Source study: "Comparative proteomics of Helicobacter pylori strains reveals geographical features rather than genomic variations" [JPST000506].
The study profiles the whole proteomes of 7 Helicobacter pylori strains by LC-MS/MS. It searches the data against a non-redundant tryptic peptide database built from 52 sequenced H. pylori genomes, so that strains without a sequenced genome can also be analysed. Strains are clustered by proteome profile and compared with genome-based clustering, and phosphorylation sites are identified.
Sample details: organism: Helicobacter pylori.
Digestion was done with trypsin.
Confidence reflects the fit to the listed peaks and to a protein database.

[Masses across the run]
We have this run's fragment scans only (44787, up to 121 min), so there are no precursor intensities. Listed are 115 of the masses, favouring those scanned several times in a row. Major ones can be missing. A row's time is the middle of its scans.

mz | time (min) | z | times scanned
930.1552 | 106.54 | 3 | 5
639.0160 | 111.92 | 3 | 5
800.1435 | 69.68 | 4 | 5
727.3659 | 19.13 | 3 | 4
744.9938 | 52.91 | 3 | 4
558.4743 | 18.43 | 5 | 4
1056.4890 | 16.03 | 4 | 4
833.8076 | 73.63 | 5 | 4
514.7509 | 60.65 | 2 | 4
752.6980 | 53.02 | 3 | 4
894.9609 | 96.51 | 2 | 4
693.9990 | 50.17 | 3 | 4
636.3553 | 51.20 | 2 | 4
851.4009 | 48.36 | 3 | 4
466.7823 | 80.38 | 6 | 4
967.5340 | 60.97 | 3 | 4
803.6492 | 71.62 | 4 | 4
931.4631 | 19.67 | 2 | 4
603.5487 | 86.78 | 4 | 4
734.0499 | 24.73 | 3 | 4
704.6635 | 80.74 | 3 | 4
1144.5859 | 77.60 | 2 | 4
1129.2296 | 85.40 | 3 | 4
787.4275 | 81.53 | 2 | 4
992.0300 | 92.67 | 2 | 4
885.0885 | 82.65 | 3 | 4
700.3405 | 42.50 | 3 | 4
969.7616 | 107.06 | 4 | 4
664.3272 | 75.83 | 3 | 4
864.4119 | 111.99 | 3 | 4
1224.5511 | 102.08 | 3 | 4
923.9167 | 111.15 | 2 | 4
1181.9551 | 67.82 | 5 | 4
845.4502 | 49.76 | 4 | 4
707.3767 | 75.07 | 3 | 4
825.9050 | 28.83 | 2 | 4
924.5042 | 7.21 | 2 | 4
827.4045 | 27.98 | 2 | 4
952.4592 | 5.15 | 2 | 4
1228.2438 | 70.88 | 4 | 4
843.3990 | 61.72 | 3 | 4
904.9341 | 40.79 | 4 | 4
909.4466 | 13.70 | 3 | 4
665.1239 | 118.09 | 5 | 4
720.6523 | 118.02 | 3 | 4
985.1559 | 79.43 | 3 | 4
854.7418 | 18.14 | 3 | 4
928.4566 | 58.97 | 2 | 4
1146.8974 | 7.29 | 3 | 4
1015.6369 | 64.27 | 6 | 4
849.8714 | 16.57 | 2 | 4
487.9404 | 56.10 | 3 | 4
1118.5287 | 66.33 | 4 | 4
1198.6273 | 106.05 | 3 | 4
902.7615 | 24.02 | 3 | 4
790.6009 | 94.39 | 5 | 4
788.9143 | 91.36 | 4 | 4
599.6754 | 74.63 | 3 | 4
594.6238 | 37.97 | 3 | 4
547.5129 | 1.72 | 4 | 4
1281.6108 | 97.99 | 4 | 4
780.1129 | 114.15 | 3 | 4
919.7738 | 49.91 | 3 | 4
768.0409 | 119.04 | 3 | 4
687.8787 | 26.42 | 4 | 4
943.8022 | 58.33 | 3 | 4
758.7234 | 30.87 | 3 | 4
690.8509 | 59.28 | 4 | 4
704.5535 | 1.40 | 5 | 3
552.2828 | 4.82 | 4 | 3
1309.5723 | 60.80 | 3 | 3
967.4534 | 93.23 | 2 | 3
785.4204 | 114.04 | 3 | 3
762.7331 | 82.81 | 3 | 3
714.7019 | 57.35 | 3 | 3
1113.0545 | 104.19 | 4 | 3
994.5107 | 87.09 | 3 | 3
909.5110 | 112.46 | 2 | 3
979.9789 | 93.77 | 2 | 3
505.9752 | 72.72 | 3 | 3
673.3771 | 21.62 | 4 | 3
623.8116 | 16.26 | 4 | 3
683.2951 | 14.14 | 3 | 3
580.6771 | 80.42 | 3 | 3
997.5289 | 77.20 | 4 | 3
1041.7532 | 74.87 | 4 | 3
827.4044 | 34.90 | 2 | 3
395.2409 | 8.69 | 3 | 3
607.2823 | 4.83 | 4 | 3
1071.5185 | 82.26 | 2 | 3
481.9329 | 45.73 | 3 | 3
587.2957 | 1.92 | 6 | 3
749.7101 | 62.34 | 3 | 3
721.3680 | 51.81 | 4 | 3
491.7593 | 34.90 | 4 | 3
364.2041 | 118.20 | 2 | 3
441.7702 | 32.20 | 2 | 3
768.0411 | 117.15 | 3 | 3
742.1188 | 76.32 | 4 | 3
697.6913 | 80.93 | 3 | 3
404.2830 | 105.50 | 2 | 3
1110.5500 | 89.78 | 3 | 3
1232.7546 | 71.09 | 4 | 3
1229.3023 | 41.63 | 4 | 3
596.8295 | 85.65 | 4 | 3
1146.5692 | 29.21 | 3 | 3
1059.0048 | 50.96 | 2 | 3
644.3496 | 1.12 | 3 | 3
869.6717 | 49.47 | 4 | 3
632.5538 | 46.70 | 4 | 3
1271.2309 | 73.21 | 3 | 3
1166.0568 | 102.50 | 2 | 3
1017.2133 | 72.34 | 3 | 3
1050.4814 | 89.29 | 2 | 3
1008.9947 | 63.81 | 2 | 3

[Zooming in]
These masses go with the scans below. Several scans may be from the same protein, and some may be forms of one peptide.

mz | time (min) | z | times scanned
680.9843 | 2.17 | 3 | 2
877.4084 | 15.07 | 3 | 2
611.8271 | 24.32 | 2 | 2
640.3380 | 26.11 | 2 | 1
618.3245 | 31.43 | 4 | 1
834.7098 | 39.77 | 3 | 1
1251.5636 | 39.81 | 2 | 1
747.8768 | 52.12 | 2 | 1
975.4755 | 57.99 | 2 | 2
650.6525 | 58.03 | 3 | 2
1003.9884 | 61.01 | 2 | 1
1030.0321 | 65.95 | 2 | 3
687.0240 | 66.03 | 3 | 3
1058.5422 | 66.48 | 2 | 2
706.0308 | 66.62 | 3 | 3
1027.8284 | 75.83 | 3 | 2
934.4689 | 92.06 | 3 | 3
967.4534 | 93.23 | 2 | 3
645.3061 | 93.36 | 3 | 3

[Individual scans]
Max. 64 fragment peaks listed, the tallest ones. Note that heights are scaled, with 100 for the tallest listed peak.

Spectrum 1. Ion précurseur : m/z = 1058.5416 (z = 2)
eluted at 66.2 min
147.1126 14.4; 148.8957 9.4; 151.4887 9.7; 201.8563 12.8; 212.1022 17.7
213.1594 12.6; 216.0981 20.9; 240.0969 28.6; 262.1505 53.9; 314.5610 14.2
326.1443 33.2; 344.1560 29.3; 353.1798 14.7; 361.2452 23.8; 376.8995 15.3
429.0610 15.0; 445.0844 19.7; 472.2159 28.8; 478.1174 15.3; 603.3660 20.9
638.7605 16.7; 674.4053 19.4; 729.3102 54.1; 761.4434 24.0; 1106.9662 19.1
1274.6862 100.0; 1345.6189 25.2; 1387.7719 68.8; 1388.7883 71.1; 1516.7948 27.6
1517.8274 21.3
Likeliest peptide: [+57.0215]-ASQQQELGDLDLSALETLK, moderate
What each peak is:
147.11 → y1
216.10 → b2
326.14 → b3-18
344.16 → b3
361.25 → y3
472.22 → b4
603.37 → y5
674.41 → y6
729.31 → b6
761.44 → y7
1274.69 → y12
1387.77 → y13
1388.79 → y13 13C
1516.79 → y14

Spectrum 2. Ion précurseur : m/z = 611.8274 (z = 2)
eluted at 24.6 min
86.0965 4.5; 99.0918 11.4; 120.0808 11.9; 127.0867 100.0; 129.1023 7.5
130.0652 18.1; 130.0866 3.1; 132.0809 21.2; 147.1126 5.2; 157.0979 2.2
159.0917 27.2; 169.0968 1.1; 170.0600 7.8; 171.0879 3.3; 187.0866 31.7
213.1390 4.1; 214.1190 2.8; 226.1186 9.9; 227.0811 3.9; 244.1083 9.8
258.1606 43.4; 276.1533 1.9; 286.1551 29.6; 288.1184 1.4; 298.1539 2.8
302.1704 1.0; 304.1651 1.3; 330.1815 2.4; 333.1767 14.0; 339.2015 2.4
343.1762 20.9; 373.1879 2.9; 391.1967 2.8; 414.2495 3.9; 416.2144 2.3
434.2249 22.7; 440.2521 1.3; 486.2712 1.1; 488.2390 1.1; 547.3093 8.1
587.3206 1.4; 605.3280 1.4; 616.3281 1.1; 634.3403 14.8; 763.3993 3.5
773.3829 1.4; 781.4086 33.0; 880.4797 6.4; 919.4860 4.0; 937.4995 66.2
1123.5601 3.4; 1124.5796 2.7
Likeliest peptide: VWGVFSLTGEK, very high
What each peak is:
86.10 → immonium L/I
120.08 → immonium F
129.10 → y1-18
130.09 → y1-17
147.11 → y1
157.10 → internal-GV
159.09 → immonium W
244.11 → internal-WG
258.16 → a2
276.15 → y2
286.16 → b2
288.12 → internal-TGE
302.17 → internal-SLT
304.17 → internal-GVF
333.18 → y3
343.18 → b3
391.20 → internal-GVFS
416.21 → y4-18
434.22 → y4
547.31 → y5
616.33 → y6-18
634.34 → y6
763.40 → y7-18
781.41 → y7
880.48 → y8
919.49 → y9-18
937.50 → y9

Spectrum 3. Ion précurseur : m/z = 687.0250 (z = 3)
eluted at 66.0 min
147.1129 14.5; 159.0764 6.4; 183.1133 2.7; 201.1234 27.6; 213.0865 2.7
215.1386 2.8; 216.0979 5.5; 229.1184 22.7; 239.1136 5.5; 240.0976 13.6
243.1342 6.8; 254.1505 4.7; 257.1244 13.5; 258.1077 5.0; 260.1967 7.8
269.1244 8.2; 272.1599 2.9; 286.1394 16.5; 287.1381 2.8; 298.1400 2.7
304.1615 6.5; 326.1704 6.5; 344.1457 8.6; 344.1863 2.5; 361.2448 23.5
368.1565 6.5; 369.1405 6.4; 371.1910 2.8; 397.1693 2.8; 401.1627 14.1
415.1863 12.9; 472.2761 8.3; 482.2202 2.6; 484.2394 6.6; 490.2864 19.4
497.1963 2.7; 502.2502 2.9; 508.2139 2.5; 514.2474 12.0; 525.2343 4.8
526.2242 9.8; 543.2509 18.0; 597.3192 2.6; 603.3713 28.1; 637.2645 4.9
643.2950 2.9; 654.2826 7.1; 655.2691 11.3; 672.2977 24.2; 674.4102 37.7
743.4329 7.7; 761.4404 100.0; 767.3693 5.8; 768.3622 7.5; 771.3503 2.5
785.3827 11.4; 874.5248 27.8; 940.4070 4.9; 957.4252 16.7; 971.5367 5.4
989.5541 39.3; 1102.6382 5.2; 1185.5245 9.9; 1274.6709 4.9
Likeliest peptide: ASQQQELGDLDLSALETLK, very high
What each peak is:
147.11 → y1
159.08 → b2
183.11 → internal-LS-18
201.12 → internal-LS
215.14 → internal-TL
216.10 → internal-SQ
229.12 → internal-DL
240.10 → internal-QE-18
243.13 → internal-EL
254.15 → internal-LSA-18
257.12 → internal-QQ
258.11 → internal-QE
260.20 → y2
269.12 → b3-18
272.16 → internal-LSA
286.14 → internal-LGD
287.14 → b3
326.17 → internal-LET-18
344.15 → internal-DLD
344.19 → internal-LET
361.24 → y3
371.19 → internal-QEL
401.16 → internal-GDLD
415.19 → internal-ELGD
472.28 → y4-18
490.29 → y4
525.23 → b5-18
526.22 → b5-17
543.25 → b5
603.37 → y5
654.28 → b6-18
655.27 → b6-17
672.30 → b6
674.41 → y6
743.43 → y7-18
761.44 → y7
767.37 → b7-18
768.36 → b7-17
785.38 → b7
874.52 → y8
940.41 → b9-17
957.43 → b9
971.54 → y9-18
989.55 → y9
1102.64 → y10
1185.52 → b11
1274.67 → y12

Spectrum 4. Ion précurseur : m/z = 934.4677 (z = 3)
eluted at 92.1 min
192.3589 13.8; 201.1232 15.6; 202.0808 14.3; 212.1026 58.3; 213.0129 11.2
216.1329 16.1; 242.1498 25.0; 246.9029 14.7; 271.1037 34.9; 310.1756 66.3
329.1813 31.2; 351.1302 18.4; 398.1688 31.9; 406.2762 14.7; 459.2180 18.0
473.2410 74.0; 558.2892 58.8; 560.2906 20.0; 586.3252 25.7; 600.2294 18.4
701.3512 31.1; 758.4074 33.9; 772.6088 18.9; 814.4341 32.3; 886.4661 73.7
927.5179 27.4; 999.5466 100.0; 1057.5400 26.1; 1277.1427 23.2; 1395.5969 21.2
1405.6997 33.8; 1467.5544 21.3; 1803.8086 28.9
Likeliest peptide: SKGDAVSIQLPNGESDFEILDIYYK, very high
What each peak is:
201.12 → internal-SI
212.10 → internal-PN
216.13 → b2
242.15 → internal-IQ
310.18 → y2
329.18 → internal-SIQ
398.17 → internal-PNGE
459.22 → b5
473.24 → y3
558.29 → b6
586.33 → y4
600.23 → internal-PNGESD
701.35 → y5
758.41 → b8
814.43 → y6
886.47 → b9
927.52 → y7
999.55 → b10
1405.70 → y11

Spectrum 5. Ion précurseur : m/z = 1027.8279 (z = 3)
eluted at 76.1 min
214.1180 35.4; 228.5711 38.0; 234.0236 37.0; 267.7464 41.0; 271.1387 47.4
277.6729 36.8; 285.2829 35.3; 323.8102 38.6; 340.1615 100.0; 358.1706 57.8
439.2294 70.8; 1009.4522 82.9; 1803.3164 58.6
Likeliest peptide: [+57.0215]-VGGSVFTTAIQIC[+57.0215]THLGC[+57.0215]IPTYQDEEK, low
What each peak is:
214.12 → b2
271.14 → b3
340.16 → b4-18
358.17 → b4
439.23 → b5-18
1009.45 → y8

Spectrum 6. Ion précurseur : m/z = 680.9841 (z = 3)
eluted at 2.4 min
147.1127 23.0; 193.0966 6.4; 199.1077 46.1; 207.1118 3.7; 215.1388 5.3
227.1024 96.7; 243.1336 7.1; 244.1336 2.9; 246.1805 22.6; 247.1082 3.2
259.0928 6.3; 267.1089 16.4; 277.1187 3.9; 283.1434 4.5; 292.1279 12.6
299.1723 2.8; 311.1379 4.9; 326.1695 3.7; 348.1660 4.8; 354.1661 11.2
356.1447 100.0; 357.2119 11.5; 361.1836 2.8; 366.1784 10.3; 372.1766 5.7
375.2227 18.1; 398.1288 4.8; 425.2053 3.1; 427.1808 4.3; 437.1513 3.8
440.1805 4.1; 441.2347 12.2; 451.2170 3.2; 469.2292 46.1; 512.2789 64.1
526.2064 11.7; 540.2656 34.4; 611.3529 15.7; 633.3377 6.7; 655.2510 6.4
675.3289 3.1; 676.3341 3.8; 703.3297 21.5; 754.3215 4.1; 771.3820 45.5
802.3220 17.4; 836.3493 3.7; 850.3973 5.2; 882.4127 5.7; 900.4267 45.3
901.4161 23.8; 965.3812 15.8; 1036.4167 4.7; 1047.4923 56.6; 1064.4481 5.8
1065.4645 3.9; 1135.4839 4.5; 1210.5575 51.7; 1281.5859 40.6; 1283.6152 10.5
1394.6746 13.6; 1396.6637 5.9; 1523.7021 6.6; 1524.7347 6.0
Likeliest peptide: AGYPEELAYFEC[+57.0215]VHEVK, very high
What each peak is:
147.11 → y1
199.11 → internal-PE-28
215.14 → internal-EL-28
227.10 → internal-PE
243.13 → internal-EL
244.13 → internal-EL 13C
246.18 → y2
259.09 → internal-EE
267.11 → internal-HE
277.12 → internal-FE
283.14 → internal-YF-28
292.13 → b3
311.14 → internal-YF
348.17 → internal-VHE-18
354.17 → internal-EEL-18
356.14 → internal-PEE
357.21 → y3-18
366.18 → internal-VHE
372.18 → internal-EEL
375.22 → y3
437.15 → internal-FEC[+57.0215]
440.18 → internal-YFE
469.23 → internal-PEEL
512.28 → y4
526.21 → internal-EC[+57.0215]VH
540.27 → internal-PEELA
611.35 → y5
703.33 → internal-PEELAY
771.38 → y6
882.41 → y7-18
900.43 → y7
901.42 → y7 13C
1047.49 → y8
1210.56 → y9
1281.59 → y10
1394.67 → y11
1523.70 → y12

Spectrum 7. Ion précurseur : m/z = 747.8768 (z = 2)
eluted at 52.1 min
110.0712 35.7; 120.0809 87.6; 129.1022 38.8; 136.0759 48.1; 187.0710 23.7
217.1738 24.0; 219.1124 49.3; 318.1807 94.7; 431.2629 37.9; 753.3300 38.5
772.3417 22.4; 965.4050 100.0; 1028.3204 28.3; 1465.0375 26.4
Likeliest peptide: AFVIVPDFNDMAR, high
What each peak is:
120.08 → immonium F
219.11 → b2
318.18 → b3
431.26 → b4
753.33 → y6
965.41 → y8

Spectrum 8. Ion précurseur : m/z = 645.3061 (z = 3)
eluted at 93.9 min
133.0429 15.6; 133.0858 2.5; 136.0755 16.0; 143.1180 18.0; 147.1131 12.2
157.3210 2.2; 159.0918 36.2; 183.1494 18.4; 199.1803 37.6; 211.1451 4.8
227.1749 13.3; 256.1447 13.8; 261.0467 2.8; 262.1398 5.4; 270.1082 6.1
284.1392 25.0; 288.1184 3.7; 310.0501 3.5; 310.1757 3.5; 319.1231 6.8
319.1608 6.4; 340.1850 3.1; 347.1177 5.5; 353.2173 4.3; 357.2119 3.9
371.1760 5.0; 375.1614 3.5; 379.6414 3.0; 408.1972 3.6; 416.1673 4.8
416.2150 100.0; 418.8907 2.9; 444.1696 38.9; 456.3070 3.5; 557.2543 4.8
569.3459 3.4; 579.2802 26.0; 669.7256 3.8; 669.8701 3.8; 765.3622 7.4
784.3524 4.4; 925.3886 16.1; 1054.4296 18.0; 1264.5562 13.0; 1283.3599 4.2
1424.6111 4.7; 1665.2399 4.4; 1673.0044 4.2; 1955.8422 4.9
Likeliest peptide: ILPWC[+57.0215]PIEC[+57.0215]WYPGDK, very high
What each peak is:
133.04 → immonium C(cam)
136.08 → immonium Y
147.11 → y1
159.09 → immonium W
183.15 → internal-LP-28
199.18 → a2
211.15 → internal-LP
227.17 → b2
256.14 → internal-PW-28
262.14 → y2
270.11 → internal-PGD
284.14 → internal-PW
319.12 → internal-WC[+57.0215]-28
319.16 → y3
340.19 → internal-PIE
347.12 → internal-WC[+57.0215]
371.18 → internal-C[+57.0215]PI
416.22 → y4
444.17 → internal-PWC[+57.0215]
557.25 → internal-LPWC[+57.0215]
579.28 → y5
765.36 → y6
925.39 → y7
1054.43 → y8
1264.56 → y10
1424.61 → y11

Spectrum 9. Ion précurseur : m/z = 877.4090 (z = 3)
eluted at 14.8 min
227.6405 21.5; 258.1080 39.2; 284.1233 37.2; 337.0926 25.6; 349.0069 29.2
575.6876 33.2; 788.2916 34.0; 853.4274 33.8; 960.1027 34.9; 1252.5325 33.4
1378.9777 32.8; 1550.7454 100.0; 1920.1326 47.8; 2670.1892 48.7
Likeliest peptide: QEMFDTAASVPGEETAIFAEAC[+57.0215]KK, low
What each peak is:
258.11 → b2
284.12 → internal-PGE
853.43 → y7
1550.75 → y14

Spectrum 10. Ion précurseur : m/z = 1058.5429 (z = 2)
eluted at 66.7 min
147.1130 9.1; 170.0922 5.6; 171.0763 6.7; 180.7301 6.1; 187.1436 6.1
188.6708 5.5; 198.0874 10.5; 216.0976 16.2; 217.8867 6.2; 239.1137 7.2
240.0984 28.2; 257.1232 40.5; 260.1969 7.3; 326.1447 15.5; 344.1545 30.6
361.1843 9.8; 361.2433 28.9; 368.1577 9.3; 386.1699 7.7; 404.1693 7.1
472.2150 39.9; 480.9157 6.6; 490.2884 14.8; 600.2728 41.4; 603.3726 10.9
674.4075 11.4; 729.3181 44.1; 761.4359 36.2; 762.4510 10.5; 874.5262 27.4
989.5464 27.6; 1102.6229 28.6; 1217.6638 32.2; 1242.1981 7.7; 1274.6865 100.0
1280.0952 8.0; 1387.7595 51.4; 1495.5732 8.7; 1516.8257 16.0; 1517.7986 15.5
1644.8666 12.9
Relative to scan 3, the neutral mass is about 57.02 Da heavier. Shared peaks include scan 3's y4, y5, y6, y7, y8, y9, y10 and y12. Shifted by that mass: that scan's b2 to 216.10, b3 to 344.15, b5 to 600.27, b6 to 729.32.
Likeliest peptide: [+57.0215]-ASQQQELGDLDLSALETLK, moderate
What each peak is:
147.11 → y1
198.09 → b2-18
216.10 → b2
257.12 → internal-QQ
260.20 → y2
326.14 → b3-18
344.15 → b3
361.24 → y3
368.16 → internal-QQE-18
386.17 → internal-QQE
472.22 → b4
490.29 → y4
600.27 → b5
603.37 → y5
674.41 → y6
729.32 → b6
761.44 → y7
762.45 → y7 13C
874.53 → y8
989.55 → y9
1102.62 → y10
1217.66 → y11
1274.69 → y12
1387.76 → y13
1516.83 → y14
1644.87 → y15

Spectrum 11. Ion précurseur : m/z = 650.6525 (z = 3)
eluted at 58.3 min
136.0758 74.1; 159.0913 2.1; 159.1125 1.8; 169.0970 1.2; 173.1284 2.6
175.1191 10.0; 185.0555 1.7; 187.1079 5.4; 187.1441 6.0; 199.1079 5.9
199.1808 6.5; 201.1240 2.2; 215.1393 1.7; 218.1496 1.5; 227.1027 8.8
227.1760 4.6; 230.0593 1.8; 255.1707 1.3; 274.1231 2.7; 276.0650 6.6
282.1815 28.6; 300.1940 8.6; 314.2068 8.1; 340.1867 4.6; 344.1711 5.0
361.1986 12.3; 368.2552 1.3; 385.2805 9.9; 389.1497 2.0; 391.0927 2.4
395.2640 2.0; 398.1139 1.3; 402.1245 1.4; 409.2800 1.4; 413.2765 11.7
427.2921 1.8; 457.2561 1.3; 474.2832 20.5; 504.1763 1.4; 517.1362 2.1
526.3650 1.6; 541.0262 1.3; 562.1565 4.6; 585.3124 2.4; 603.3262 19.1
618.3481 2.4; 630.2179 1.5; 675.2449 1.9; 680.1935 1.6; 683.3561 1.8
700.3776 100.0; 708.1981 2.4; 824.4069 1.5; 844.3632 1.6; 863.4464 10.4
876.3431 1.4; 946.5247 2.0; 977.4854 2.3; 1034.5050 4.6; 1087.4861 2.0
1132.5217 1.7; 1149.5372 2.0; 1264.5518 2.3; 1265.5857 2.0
Likeliest peptide: VSLIIC[+57.0215]DDGNYPEIWR, very high
What each peak is:
136.08 → immonium Y
159.09 → immonium W
159.11 → a2
169.10 → b2-18
173.13 → internal-SL-28
175.12 → y1
187.11 → b2
199.11 → internal-PE-28
199.18 → internal-LI-28
201.12 → internal-SL
227.10 → internal-PE
227.18 → internal-LI
274.12 → internal-IC[+57.0215]
276.07 → internal-C[+57.0215]D
282.18 → b3-18
300.19 → b3
314.21 → internal-SLI
340.19 → internal-PEI
344.17 → y2-17
361.20 → y2
385.28 → a4
389.15 → internal-IC[+57.0215]D
391.09 → internal-C[+57.0215]DD
395.26 → b4-18
402.12 → internal-DDGN
413.28 → b4
427.29 → internal-SLII
457.26 → y3-17
474.28 → y3
504.18 → internal-IC[+57.0215]DD
526.37 → b5
585.31 → y4-18
603.33 → y4
683.36 → y5-17
700.38 → y5
863.45 → y6
977.49 → y7
1034.51 → y8
1149.54 → y9
1264.55 → y10

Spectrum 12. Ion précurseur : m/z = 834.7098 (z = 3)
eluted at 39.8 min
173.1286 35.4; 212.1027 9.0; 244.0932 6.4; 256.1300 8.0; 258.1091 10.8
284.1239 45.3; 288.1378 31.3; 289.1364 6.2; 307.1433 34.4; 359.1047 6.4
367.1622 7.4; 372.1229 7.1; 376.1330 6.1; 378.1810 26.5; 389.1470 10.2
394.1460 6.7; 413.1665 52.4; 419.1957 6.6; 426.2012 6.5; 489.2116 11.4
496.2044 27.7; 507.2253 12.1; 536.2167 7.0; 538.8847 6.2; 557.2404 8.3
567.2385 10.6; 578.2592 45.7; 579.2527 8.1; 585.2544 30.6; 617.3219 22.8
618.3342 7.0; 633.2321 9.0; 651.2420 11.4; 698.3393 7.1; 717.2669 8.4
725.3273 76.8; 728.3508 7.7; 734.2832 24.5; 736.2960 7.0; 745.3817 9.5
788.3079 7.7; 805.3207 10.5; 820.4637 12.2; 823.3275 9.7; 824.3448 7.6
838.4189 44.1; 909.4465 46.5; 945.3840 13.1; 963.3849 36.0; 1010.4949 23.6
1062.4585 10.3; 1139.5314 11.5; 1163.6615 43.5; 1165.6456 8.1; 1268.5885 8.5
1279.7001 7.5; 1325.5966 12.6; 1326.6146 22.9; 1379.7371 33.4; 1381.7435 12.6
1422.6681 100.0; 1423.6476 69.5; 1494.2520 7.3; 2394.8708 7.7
Likeliest peptide: QEMFDTAASVPGEETAIFAEAC[+57.0215]K, very high
What each peak is:
258.11 → b2
284.12 → internal-PGE
289.14 → y2-18
307.14 → y2
372.12 → b3-17
378.18 → y3
389.15 → b3
394.15 → internal-MFD
413.17 → internal-PGEE
419.20 → internal-FAEA
489.21 → y4-18
507.23 → y4
536.22 → b4
578.26 → y5
579.25 → y5 13C
585.25 → internal-PGEETA
633.23 → b5-18
651.24 → b5
725.33 → y6
734.28 → b6-18
805.32 → b7-18
823.33 → b7
824.34 → b7 13C
838.42 → y7
909.45 → y8
963.38 → b9-18
1010.49 → y9
1062.46 → b10-18
1139.53 → y10
1268.59 → y11
1325.60 → y12
1422.67 → y13

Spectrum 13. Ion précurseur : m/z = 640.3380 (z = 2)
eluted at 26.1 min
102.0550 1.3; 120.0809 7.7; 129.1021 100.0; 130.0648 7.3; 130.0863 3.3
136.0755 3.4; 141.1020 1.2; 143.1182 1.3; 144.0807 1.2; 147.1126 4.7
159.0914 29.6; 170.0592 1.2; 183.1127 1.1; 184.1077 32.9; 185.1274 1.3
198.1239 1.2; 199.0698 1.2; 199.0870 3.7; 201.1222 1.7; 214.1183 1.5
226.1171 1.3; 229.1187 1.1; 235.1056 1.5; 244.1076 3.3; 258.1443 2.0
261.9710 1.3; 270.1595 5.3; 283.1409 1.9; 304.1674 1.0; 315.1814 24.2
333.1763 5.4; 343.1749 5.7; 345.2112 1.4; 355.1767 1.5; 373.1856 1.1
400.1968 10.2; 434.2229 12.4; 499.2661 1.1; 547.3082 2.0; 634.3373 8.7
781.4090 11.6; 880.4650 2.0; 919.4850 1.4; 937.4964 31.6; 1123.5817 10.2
Against scan 2, the neutral mass is about 57.02 Da heavier. The peaks in common include scan 2's y1, y3, y4, y5, y6, y7 and y9. Shifted by that mass: scan 2's b2 to 343.17, b3 to 400.20.
Likeliest peptide: [+57.0215]-VWGVFSLTGEK, high
What each peak is:
102.06 → immonium E
120.08 → immonium F
129.10 → a1
130.09 → y1-17
147.11 → y1
159.09 → immonium W
183.11 → internal-SL-18
201.12 → internal-SL
235.11 → internal-FS
244.11 → internal-WG
258.14 → y2-18
304.17 → internal-GVF
315.18 → a2
333.18 → y3
343.17 → b2
400.20 → b3
434.22 → y4
499.27 → b4
547.31 → y5
634.34 → y6
781.41 → y7
919.49 → y9-18
937.50 → y9
1123.58 → y10

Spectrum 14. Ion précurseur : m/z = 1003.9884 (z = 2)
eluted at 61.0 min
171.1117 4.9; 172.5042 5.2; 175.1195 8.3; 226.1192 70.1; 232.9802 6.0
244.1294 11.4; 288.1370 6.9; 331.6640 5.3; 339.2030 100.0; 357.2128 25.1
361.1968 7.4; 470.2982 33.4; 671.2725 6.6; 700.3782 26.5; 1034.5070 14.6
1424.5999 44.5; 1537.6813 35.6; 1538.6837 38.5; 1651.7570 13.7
Against scan 11, this peptide measures about 57.03 Da heavier. Recurring here: scan 11's y1, y2, y5 and y8. Shifted by that mass: scan 11's b2 to 244.13, b3 to 357.21, b4 to 470.30.
Likeliest peptide: [+57.0215]-VSLIIC[+57.0215]DDGNYPEIWR, moderate
What each peak is:
175.12 → y1
226.12 → b2-18
244.13 → b2
339.20 → b3-18
357.21 → b3
361.20 → y2
470.30 → b4
700.38 → y5
1034.51 → y8
1424.60 → y11
1537.68 → y12
1538.68 → y12 13C

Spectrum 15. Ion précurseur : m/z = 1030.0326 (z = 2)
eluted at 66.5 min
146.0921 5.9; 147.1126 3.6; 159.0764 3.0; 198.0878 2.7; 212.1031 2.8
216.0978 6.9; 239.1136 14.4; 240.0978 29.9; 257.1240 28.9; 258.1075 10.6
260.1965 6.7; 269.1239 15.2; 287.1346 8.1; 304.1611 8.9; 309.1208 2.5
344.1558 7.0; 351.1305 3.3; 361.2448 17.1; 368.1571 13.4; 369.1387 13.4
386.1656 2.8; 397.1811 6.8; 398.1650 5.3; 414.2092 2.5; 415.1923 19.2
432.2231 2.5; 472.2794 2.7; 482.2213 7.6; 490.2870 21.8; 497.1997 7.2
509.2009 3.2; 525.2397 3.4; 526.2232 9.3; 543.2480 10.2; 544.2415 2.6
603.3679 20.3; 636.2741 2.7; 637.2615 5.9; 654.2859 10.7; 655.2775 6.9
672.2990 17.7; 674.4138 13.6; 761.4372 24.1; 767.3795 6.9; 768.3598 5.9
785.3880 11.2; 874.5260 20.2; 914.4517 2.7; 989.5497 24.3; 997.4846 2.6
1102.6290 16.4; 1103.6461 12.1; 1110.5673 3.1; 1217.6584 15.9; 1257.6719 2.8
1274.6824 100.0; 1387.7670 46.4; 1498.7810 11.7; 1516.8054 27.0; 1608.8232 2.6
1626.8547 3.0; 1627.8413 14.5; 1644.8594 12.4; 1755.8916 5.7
The same neutral mass as scan 3, in a different charge state and at about the same time. The peaks in common include that scan's y4, y5, y6, y7, y8, y9, y10 and y12.
Likeliest peptide: ASQQQELGDLDLSALETLK, very high
What each peak is:
147.11 → y1
159.08 → b2
198.09 → internal-SQ-18
216.10 → internal-SQ
240.10 → internal-QE-18
257.12 → internal-QQ
258.11 → internal-QE
260.20 → y2
269.12 → b3-18
287.13 → b3
344.16 → internal-SQQ
361.24 → y3
368.16 → internal-QQE-18
386.17 → internal-QQE
397.18 → b4-18
398.17 → b4-17
415.19 → b4
472.28 → y4-18
490.29 → y4
525.24 → b5-18
526.22 → b5-17
543.25 → b5
603.37 → y5
654.29 → b6-18
672.30 → b6
674.41 → y6
761.44 → y7
768.36 → b7-17
785.39 → b7
874.53 → y8
989.55 → y9
1102.63 → y10
1103.65 → y10 13C
1217.66 → y11
1274.68 → y12
1387.77 → y13
1498.78 → y14-18
1516.81 → y14
1626.85 → y15-18
1627.84 → y15-17
1644.86 → y15
1755.89 → y16-17

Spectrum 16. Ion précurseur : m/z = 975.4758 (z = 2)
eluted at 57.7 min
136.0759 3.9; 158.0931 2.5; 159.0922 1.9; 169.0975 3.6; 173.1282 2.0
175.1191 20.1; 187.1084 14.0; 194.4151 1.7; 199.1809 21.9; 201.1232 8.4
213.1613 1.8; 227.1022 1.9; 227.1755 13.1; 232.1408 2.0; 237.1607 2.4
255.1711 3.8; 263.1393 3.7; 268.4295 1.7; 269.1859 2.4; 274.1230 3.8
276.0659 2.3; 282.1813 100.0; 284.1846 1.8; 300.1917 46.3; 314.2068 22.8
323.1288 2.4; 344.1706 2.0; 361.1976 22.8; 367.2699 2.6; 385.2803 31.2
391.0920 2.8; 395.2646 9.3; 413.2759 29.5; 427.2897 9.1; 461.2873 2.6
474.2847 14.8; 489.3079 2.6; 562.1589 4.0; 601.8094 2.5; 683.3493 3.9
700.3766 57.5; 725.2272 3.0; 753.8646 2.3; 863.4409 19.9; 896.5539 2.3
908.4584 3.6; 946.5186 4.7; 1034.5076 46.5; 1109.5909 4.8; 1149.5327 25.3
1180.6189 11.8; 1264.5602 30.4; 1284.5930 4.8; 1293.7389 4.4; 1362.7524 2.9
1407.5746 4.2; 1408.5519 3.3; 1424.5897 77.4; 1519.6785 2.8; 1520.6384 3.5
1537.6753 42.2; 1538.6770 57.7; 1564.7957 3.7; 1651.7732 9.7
Same neutral mass as scan 11, at another charge. Shared peaks include that scan's y1, y2, y3, y5, y6, y8, y9 and y10.
Likeliest peptide: VSLIIC[+57.0215]DDGNYPEIWR, very high
What each peak is:
136.08 → immonium Y
158.09 → y1-17
159.09 → immonium W
169.10 → b2-18
173.13 → internal-SL-28
175.12 → y1
187.11 → b2
199.18 → internal-LI-28
201.12 → internal-SL
227.10 → internal-PE
227.18 → internal-LI
274.12 → internal-IC[+57.0215]
276.07 → internal-C[+57.0215]D
282.18 → b3-18
300.19 → b3
314.21 → internal-SLI
344.17 → y2-17
361.20 → y2
385.28 → a4
391.09 → internal-C[+57.0215]DD
395.26 → b4-18
413.28 → b4
427.29 → internal-SLII
474.28 → y3
683.35 → y5-17
700.38 → y5
863.44 → y6
1034.51 → y8
1149.53 → y9
1264.56 → y10
1407.57 → y11-17
1424.59 → y11
1520.64 → y12-17
1537.68 → y12
1538.68 → y12 13C

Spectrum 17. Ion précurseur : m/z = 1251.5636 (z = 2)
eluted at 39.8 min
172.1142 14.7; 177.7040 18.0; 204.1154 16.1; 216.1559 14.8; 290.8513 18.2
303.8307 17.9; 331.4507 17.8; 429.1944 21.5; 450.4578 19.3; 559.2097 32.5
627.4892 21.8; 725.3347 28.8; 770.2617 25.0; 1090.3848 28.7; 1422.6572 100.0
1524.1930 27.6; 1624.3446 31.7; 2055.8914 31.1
Likeliest peptide: QEMFDTAASVPGEETAIFAEAC[+57.0215]K, low
What each peak is:
725.33 → y6
1422.66 → y13

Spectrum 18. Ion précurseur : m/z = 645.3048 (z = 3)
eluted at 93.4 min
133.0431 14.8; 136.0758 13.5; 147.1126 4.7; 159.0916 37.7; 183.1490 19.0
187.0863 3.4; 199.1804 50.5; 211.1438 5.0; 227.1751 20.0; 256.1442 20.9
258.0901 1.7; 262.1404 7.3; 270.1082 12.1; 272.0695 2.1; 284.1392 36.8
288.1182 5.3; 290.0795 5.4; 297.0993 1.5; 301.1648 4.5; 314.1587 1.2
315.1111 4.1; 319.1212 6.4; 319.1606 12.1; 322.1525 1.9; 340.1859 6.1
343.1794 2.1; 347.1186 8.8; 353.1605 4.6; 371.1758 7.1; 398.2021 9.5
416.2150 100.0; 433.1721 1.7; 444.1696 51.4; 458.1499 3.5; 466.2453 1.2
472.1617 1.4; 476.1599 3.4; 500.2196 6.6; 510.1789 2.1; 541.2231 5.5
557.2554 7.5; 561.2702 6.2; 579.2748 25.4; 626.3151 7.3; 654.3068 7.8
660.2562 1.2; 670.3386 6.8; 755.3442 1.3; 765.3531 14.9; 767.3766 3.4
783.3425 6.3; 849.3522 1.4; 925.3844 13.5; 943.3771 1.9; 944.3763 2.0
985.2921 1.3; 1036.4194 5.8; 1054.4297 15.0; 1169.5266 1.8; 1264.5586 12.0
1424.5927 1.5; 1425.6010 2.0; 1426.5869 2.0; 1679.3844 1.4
The same precursor as scan 8. The peaks in common include that scan's y3, y4, y5, y6, y7, y8, y10 and y11.
Likeliest peptide: ILPWC[+57.0215]PIEC[+57.0215]WYPGDK, very high
What each peak is:
133.04 → immonium C(cam)
136.08 → immonium Y
147.11 → y1
159.09 → immonium W
183.15 → internal-LP-28
199.18 → a2
211.14 → internal-LP
227.18 → b2
256.14 → internal-PW-28
258.09 → internal-C[+57.0215]P
262.14 → y2
270.11 → internal-PGD
272.07 → internal-EC[+57.0215]-18
284.14 → internal-PW
290.08 → internal-EC[+57.0215]
319.12 → internal-WC[+57.0215]-28
319.16 → y3
340.19 → internal-PIE
347.12 → internal-WC[+57.0215]
371.18 → internal-C[+57.0215]PI
398.20 → y4-18
416.22 → y4
433.17 → internal-YPGD
444.17 → internal-PWC[+57.0215]
458.15 → internal-EC[+57.0215]W-18
476.16 → internal-EC[+57.0215]W
500.22 → internal-C[+57.0215]PIE
510.18 → internal-C[+57.0215]WY
541.22 → internal-PWC[+57.0215]P
557.26 → internal-LPWC[+57.0215]
561.27 → y5-18
579.27 → y5
654.31 → internal-PWC[+57.0215]PI
670.34 → b5
765.35 → y6
783.34 → internal-PWC[+57.0215]PIE
849.35 → internal-PIEC[+57.0215]WY
925.38 → y7
1036.42 → y8-18
1054.43 → y8
1264.56 → y10
1424.59 → y11
1425.60 → y11 13C
1426.59 → y11 13C2

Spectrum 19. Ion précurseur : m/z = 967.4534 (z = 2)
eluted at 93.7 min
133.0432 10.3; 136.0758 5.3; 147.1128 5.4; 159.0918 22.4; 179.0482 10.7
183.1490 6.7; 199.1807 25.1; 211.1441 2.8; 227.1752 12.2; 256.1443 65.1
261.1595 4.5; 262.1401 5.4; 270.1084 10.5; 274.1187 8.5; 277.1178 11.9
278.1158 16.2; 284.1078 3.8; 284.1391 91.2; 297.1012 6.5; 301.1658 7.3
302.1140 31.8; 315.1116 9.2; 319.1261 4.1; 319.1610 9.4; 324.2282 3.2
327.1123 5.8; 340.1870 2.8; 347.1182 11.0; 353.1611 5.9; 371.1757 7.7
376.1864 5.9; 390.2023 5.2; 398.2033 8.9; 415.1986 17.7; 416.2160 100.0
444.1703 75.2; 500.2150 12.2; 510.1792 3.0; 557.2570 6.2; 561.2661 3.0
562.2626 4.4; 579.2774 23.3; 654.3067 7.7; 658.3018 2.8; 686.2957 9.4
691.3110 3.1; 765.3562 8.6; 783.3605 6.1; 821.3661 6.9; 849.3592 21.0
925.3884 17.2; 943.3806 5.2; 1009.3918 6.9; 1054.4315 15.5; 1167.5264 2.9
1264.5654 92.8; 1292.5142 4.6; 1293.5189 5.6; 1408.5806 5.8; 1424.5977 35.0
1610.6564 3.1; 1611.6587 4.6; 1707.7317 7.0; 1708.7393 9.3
Same neutral mass as scan 18, at another charge and at about the same time. The peaks in common include scan 18's y3, y4, y5, y6, y7, y8, y10 and y11.
Likeliest peptide: ILPWC[+57.0215]PIEC[+57.0215]WYPGDK, very high
What each peak is:
133.04 → immonium C(cam)
136.08 → immonium Y
147.11 → y1
159.09 → immonium W
183.15 → internal-LP-28
199.18 → a2
211.14 → internal-LP
227.18 → b2
256.14 → internal-PW-28
262.14 → y2
270.11 → internal-PGD
284.14 → internal-PW
319.13 → internal-WC[+57.0215]-28
319.16 → y3
324.23 → b3
340.19 → internal-PIE
347.12 → internal-WC[+57.0215]
371.18 → internal-C[+57.0215]PI
398.20 → y4-18
416.22 → y4
444.17 → internal-PWC[+57.0215]
500.22 → internal-C[+57.0215]PIE
510.18 → internal-C[+57.0215]WY
557.26 → internal-LPWC[+57.0215]
561.27 → y5-18
579.28 → y5
654.31 → internal-PWC[+57.0215]PI
686.30 → internal-PIEC[+57.0215]W
765.36 → y6
783.36 → internal-PWC[+57.0215]PIE
849.36 → internal-PIEC[+57.0215]WY
925.39 → y7
1054.43 → y8
1264.57 → y10
1424.60 → y11
1707.73 → y13
1708.74 → y13 13C

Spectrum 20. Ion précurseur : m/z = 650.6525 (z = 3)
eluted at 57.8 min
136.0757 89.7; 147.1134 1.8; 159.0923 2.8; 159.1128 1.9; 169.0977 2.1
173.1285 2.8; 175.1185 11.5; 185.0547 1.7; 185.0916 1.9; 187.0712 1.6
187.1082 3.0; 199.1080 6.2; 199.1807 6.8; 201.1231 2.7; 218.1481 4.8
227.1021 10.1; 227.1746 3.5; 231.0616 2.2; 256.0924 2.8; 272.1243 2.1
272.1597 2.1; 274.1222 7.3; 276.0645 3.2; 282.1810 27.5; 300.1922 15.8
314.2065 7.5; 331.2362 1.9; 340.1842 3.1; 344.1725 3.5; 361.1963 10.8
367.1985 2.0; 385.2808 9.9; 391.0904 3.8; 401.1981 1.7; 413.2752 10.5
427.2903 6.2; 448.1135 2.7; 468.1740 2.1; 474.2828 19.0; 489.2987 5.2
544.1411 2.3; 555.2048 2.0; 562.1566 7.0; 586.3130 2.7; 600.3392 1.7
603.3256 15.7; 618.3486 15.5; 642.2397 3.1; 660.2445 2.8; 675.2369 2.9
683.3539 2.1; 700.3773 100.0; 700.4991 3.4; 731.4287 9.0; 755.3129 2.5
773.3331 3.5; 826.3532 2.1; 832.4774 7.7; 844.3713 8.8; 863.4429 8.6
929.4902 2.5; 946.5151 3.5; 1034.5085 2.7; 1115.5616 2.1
The same precursor as scan 11. The peaks in common include that scan's b4, y1, y2, y3, y4, y5, y6 and y8.
Likeliest peptide: VSLIIC[+57.0215]DDGNYPEIWR, very high
What each peak is:
136.08 → immonium Y
159.09 → immonium W
159.11 → a2
169.10 → b2-18
173.13 → internal-SL-28
175.12 → y1
187.11 → b2
199.11 → internal-PE-28
199.18 → internal-LI-28
201.12 → internal-SL
227.10 → internal-PE
227.17 → internal-LI
231.06 → internal-DD
274.12 → internal-IC[+57.0215]
276.06 → internal-C[+57.0215]D
282.18 → b3-18
300.19 → b3
314.21 → internal-SLI
340.18 → internal-PEI
344.17 → y2-17
361.20 → y2
385.28 → a4
391.09 → internal-C[+57.0215]DD
413.28 → b4
427.29 → internal-SLII
448.11 → internal-C[+57.0215]DDG
474.28 → y3
603.33 → y4
683.35 → y5-17
700.38 → y5
863.44 → y6
1034.51 → y8

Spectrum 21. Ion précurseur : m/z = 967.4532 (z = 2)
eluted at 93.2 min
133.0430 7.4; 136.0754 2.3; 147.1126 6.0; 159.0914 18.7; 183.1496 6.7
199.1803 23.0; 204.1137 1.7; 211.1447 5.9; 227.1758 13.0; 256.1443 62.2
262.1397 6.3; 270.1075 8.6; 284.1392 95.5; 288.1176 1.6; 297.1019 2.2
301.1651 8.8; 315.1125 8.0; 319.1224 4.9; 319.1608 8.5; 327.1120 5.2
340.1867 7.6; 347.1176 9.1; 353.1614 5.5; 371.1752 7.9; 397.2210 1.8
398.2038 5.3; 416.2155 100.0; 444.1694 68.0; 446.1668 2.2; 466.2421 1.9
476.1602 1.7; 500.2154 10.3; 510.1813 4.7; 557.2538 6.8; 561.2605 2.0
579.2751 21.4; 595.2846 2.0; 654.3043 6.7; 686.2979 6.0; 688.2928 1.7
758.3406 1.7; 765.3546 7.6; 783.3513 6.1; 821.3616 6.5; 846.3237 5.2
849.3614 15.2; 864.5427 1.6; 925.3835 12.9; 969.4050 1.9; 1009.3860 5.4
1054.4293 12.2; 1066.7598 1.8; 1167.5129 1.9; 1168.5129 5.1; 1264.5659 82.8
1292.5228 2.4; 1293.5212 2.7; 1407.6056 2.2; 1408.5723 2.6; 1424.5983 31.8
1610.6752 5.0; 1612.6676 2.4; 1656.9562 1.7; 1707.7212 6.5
The same precursor as scan 19. Recurring here: scan 19's y4, y5, y6, y7, y8, y10, y11 and y13.
Likeliest peptide: ILPWC[+57.0215]PIEC[+57.0215]WYPGDK, very high
What each peak is:
133.04 → immonium C(cam)
136.08 → immonium Y
147.11 → y1
159.09 → immonium W
183.15 → internal-LP-28
199.18 → a2
211.14 → internal-LP
227.18 → b2
256.14 → internal-PW-28
262.14 → y2
270.11 → internal-PGD
284.14 → internal-PW
319.12 → internal-WC[+57.0215]-28
319.16 → y3
340.19 → internal-PIE
347.12 → internal-WC[+57.0215]
371.18 → internal-C[+57.0215]PI
397.22 → internal-LPW
398.20 → y4-18
416.22 → y4
444.17 → internal-PWC[+57.0215]
476.16 → internal-EC[+57.0215]W
500.22 → internal-C[+57.0215]PIE
510.18 → internal-C[+57.0215]WY
557.25 → internal-LPWC[+57.0215]
561.26 → y5-18
579.28 → y5
654.30 → internal-PWC[+57.0215]PI
686.30 → internal-PIEC[+57.0215]W
765.35 → y6
783.35 → internal-PWC[+57.0215]PIE
849.36 → internal-PIEC[+57.0215]WY
925.38 → y7
1054.43 → y8
1167.51 → y9
1264.57 → y10
1424.60 → y11
1610.68 → y12
1707.72 → y13

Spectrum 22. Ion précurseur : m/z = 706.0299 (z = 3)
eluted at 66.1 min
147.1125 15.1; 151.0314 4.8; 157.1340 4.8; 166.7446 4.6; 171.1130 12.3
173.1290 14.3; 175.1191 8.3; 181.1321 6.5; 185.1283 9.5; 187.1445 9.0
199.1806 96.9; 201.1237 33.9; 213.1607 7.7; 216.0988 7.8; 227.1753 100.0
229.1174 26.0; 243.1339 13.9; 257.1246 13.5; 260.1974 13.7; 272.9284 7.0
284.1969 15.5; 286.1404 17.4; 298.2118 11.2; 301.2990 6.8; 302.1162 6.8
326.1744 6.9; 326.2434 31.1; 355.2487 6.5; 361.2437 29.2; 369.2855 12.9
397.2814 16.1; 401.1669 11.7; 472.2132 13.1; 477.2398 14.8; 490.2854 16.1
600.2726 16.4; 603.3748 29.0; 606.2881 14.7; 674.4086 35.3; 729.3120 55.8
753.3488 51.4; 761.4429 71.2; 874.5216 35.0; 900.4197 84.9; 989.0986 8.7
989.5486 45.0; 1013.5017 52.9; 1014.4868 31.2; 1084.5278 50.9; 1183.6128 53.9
Relative to scan 3, the neutral mass is about 57.01 Da heavier. Shared peaks include that scan's y2, y3, y4, y5, y6, y7, y8 and y9. Moved by the same mass: scan 3's b5 to 600.27, b6 to 729.31.
Likeliest peptide: [+57.0215]-ASQQQELGDLDLSALETLK, moderate
What each peak is:
147.11 → y1
216.10 → b2
260.20 → y2
286.14 → internal-LGD
361.24 → y3
401.17 → internal-GDLD
472.21 → b4
490.29 → y4
600.27 → b5
603.37 → y5
674.41 → y6
729.31 → b6
761.44 → y7
874.52 → y8
989.55 → y9

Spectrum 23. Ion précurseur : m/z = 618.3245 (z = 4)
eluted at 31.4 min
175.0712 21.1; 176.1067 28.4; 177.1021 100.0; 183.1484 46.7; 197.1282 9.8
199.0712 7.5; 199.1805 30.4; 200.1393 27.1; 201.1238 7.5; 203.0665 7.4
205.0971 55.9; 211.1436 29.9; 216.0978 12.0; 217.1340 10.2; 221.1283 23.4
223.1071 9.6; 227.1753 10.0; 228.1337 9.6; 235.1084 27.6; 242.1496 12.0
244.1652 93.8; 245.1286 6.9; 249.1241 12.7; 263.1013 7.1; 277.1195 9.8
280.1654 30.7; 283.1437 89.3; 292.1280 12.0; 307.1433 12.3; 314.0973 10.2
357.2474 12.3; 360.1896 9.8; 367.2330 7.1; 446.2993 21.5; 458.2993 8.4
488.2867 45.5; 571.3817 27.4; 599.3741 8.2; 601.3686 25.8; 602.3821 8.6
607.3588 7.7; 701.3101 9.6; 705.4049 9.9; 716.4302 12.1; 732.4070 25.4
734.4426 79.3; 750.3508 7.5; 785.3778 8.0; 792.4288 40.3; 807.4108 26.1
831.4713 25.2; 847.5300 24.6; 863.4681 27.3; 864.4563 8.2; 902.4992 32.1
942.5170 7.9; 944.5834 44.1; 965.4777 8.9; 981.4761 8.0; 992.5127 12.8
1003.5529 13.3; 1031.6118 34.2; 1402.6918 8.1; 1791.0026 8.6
Likeliest peptide: FTSDGVNIAGTPPPRPFDIPPFK, low
What each peak is:
221.13 → a2
249.12 → b2
488.29 → y4
601.37 → y5
602.38 → y5 13C
863.47 → y7
942.52 → y8-18

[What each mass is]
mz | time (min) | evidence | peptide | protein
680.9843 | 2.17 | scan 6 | AGYPEELAYFEC[+57.0215]VHEVK | ilvC
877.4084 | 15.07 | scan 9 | QEMFDTAASVPGEETAIFAEAC[+57.0215]KK (uncertain) | amiE, if the peptide is right
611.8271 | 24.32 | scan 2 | VWGVFSLTGEK | amiE
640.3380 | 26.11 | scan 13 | [+57.0215]-VWGVFSLTGEK | amiE
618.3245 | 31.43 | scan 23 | FTSDGVNIAGTPPPRPFDIPPFK (uncertain) | Ubiquinol-cytochrome c reductase iron-sulfur subunit (A0A0L0PLF0), if the peptide is right
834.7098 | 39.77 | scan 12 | QEMFDTAASVPGEETAIFAEAC[+57.0215]K | amiE
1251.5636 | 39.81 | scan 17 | QEMFDTAASVPGEETAIFAEAC[+57.0215]K (uncertain) | amiE, if the peptide is right
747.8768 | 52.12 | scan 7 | AFVIVPDFNDMAR | CusA/CzcA family heavy metal efflux RND transporter (A0AAN1MWU2)
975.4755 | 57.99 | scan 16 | VSLIIC[+57.0215]DDGNYPEIWR | amiE
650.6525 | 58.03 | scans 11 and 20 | VSLIIC[+57.0215]DDGNYPEIWR | amiE
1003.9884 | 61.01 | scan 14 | [+57.0215]-VSLIIC[+57.0215]DDGNYPEIWR (uncertain) | amiE, if the peptide is right
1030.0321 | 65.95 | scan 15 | ASQQQELGDLDLSALETLK | a variant or close relative of rplC
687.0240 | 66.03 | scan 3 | ASQQQELGDLDLSALETLK | a variant or close relative of rplC
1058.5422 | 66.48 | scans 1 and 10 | [+57.0215]-ASQQQELGDLDLSALETLK (uncertain) | a variant or close relative of rplC, if the peptide is right
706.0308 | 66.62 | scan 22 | [+57.0215]-ASQQQELGDLDLSALETLK (uncertain) | a variant or close relative of rplC, if the peptide is right
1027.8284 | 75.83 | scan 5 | [+57.0215]-VGGSVFTTAIQIC[+57.0215]THLGC[+57.0215]IPTYQDEEK (only a guess) | Ubiquinol-cytochrome c reductase iron-sulfur subunit (A0A0L0PLF0), if the peptide is right
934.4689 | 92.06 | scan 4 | SKGDAVSIQLPNGESDFEILDIYYK | greA
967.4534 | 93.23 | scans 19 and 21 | ILPWC[+57.0215]PIEC[+57.0215]WYPGDK | amiE
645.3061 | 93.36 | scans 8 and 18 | ILPWC[+57.0215]PIEC[+57.0215]WYPGDK | amiE

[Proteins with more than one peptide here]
- Scans 2, 8, 11, 12, 13, 16, 18, 19, 20 and 21: 4 peptides of Aliphatic amidase (amiE, O25067). These scans cover residues 70-92, 96-106, 134-148 and 160-175 of its 339 residues. Scans 9, 14 and 17 may belong here too.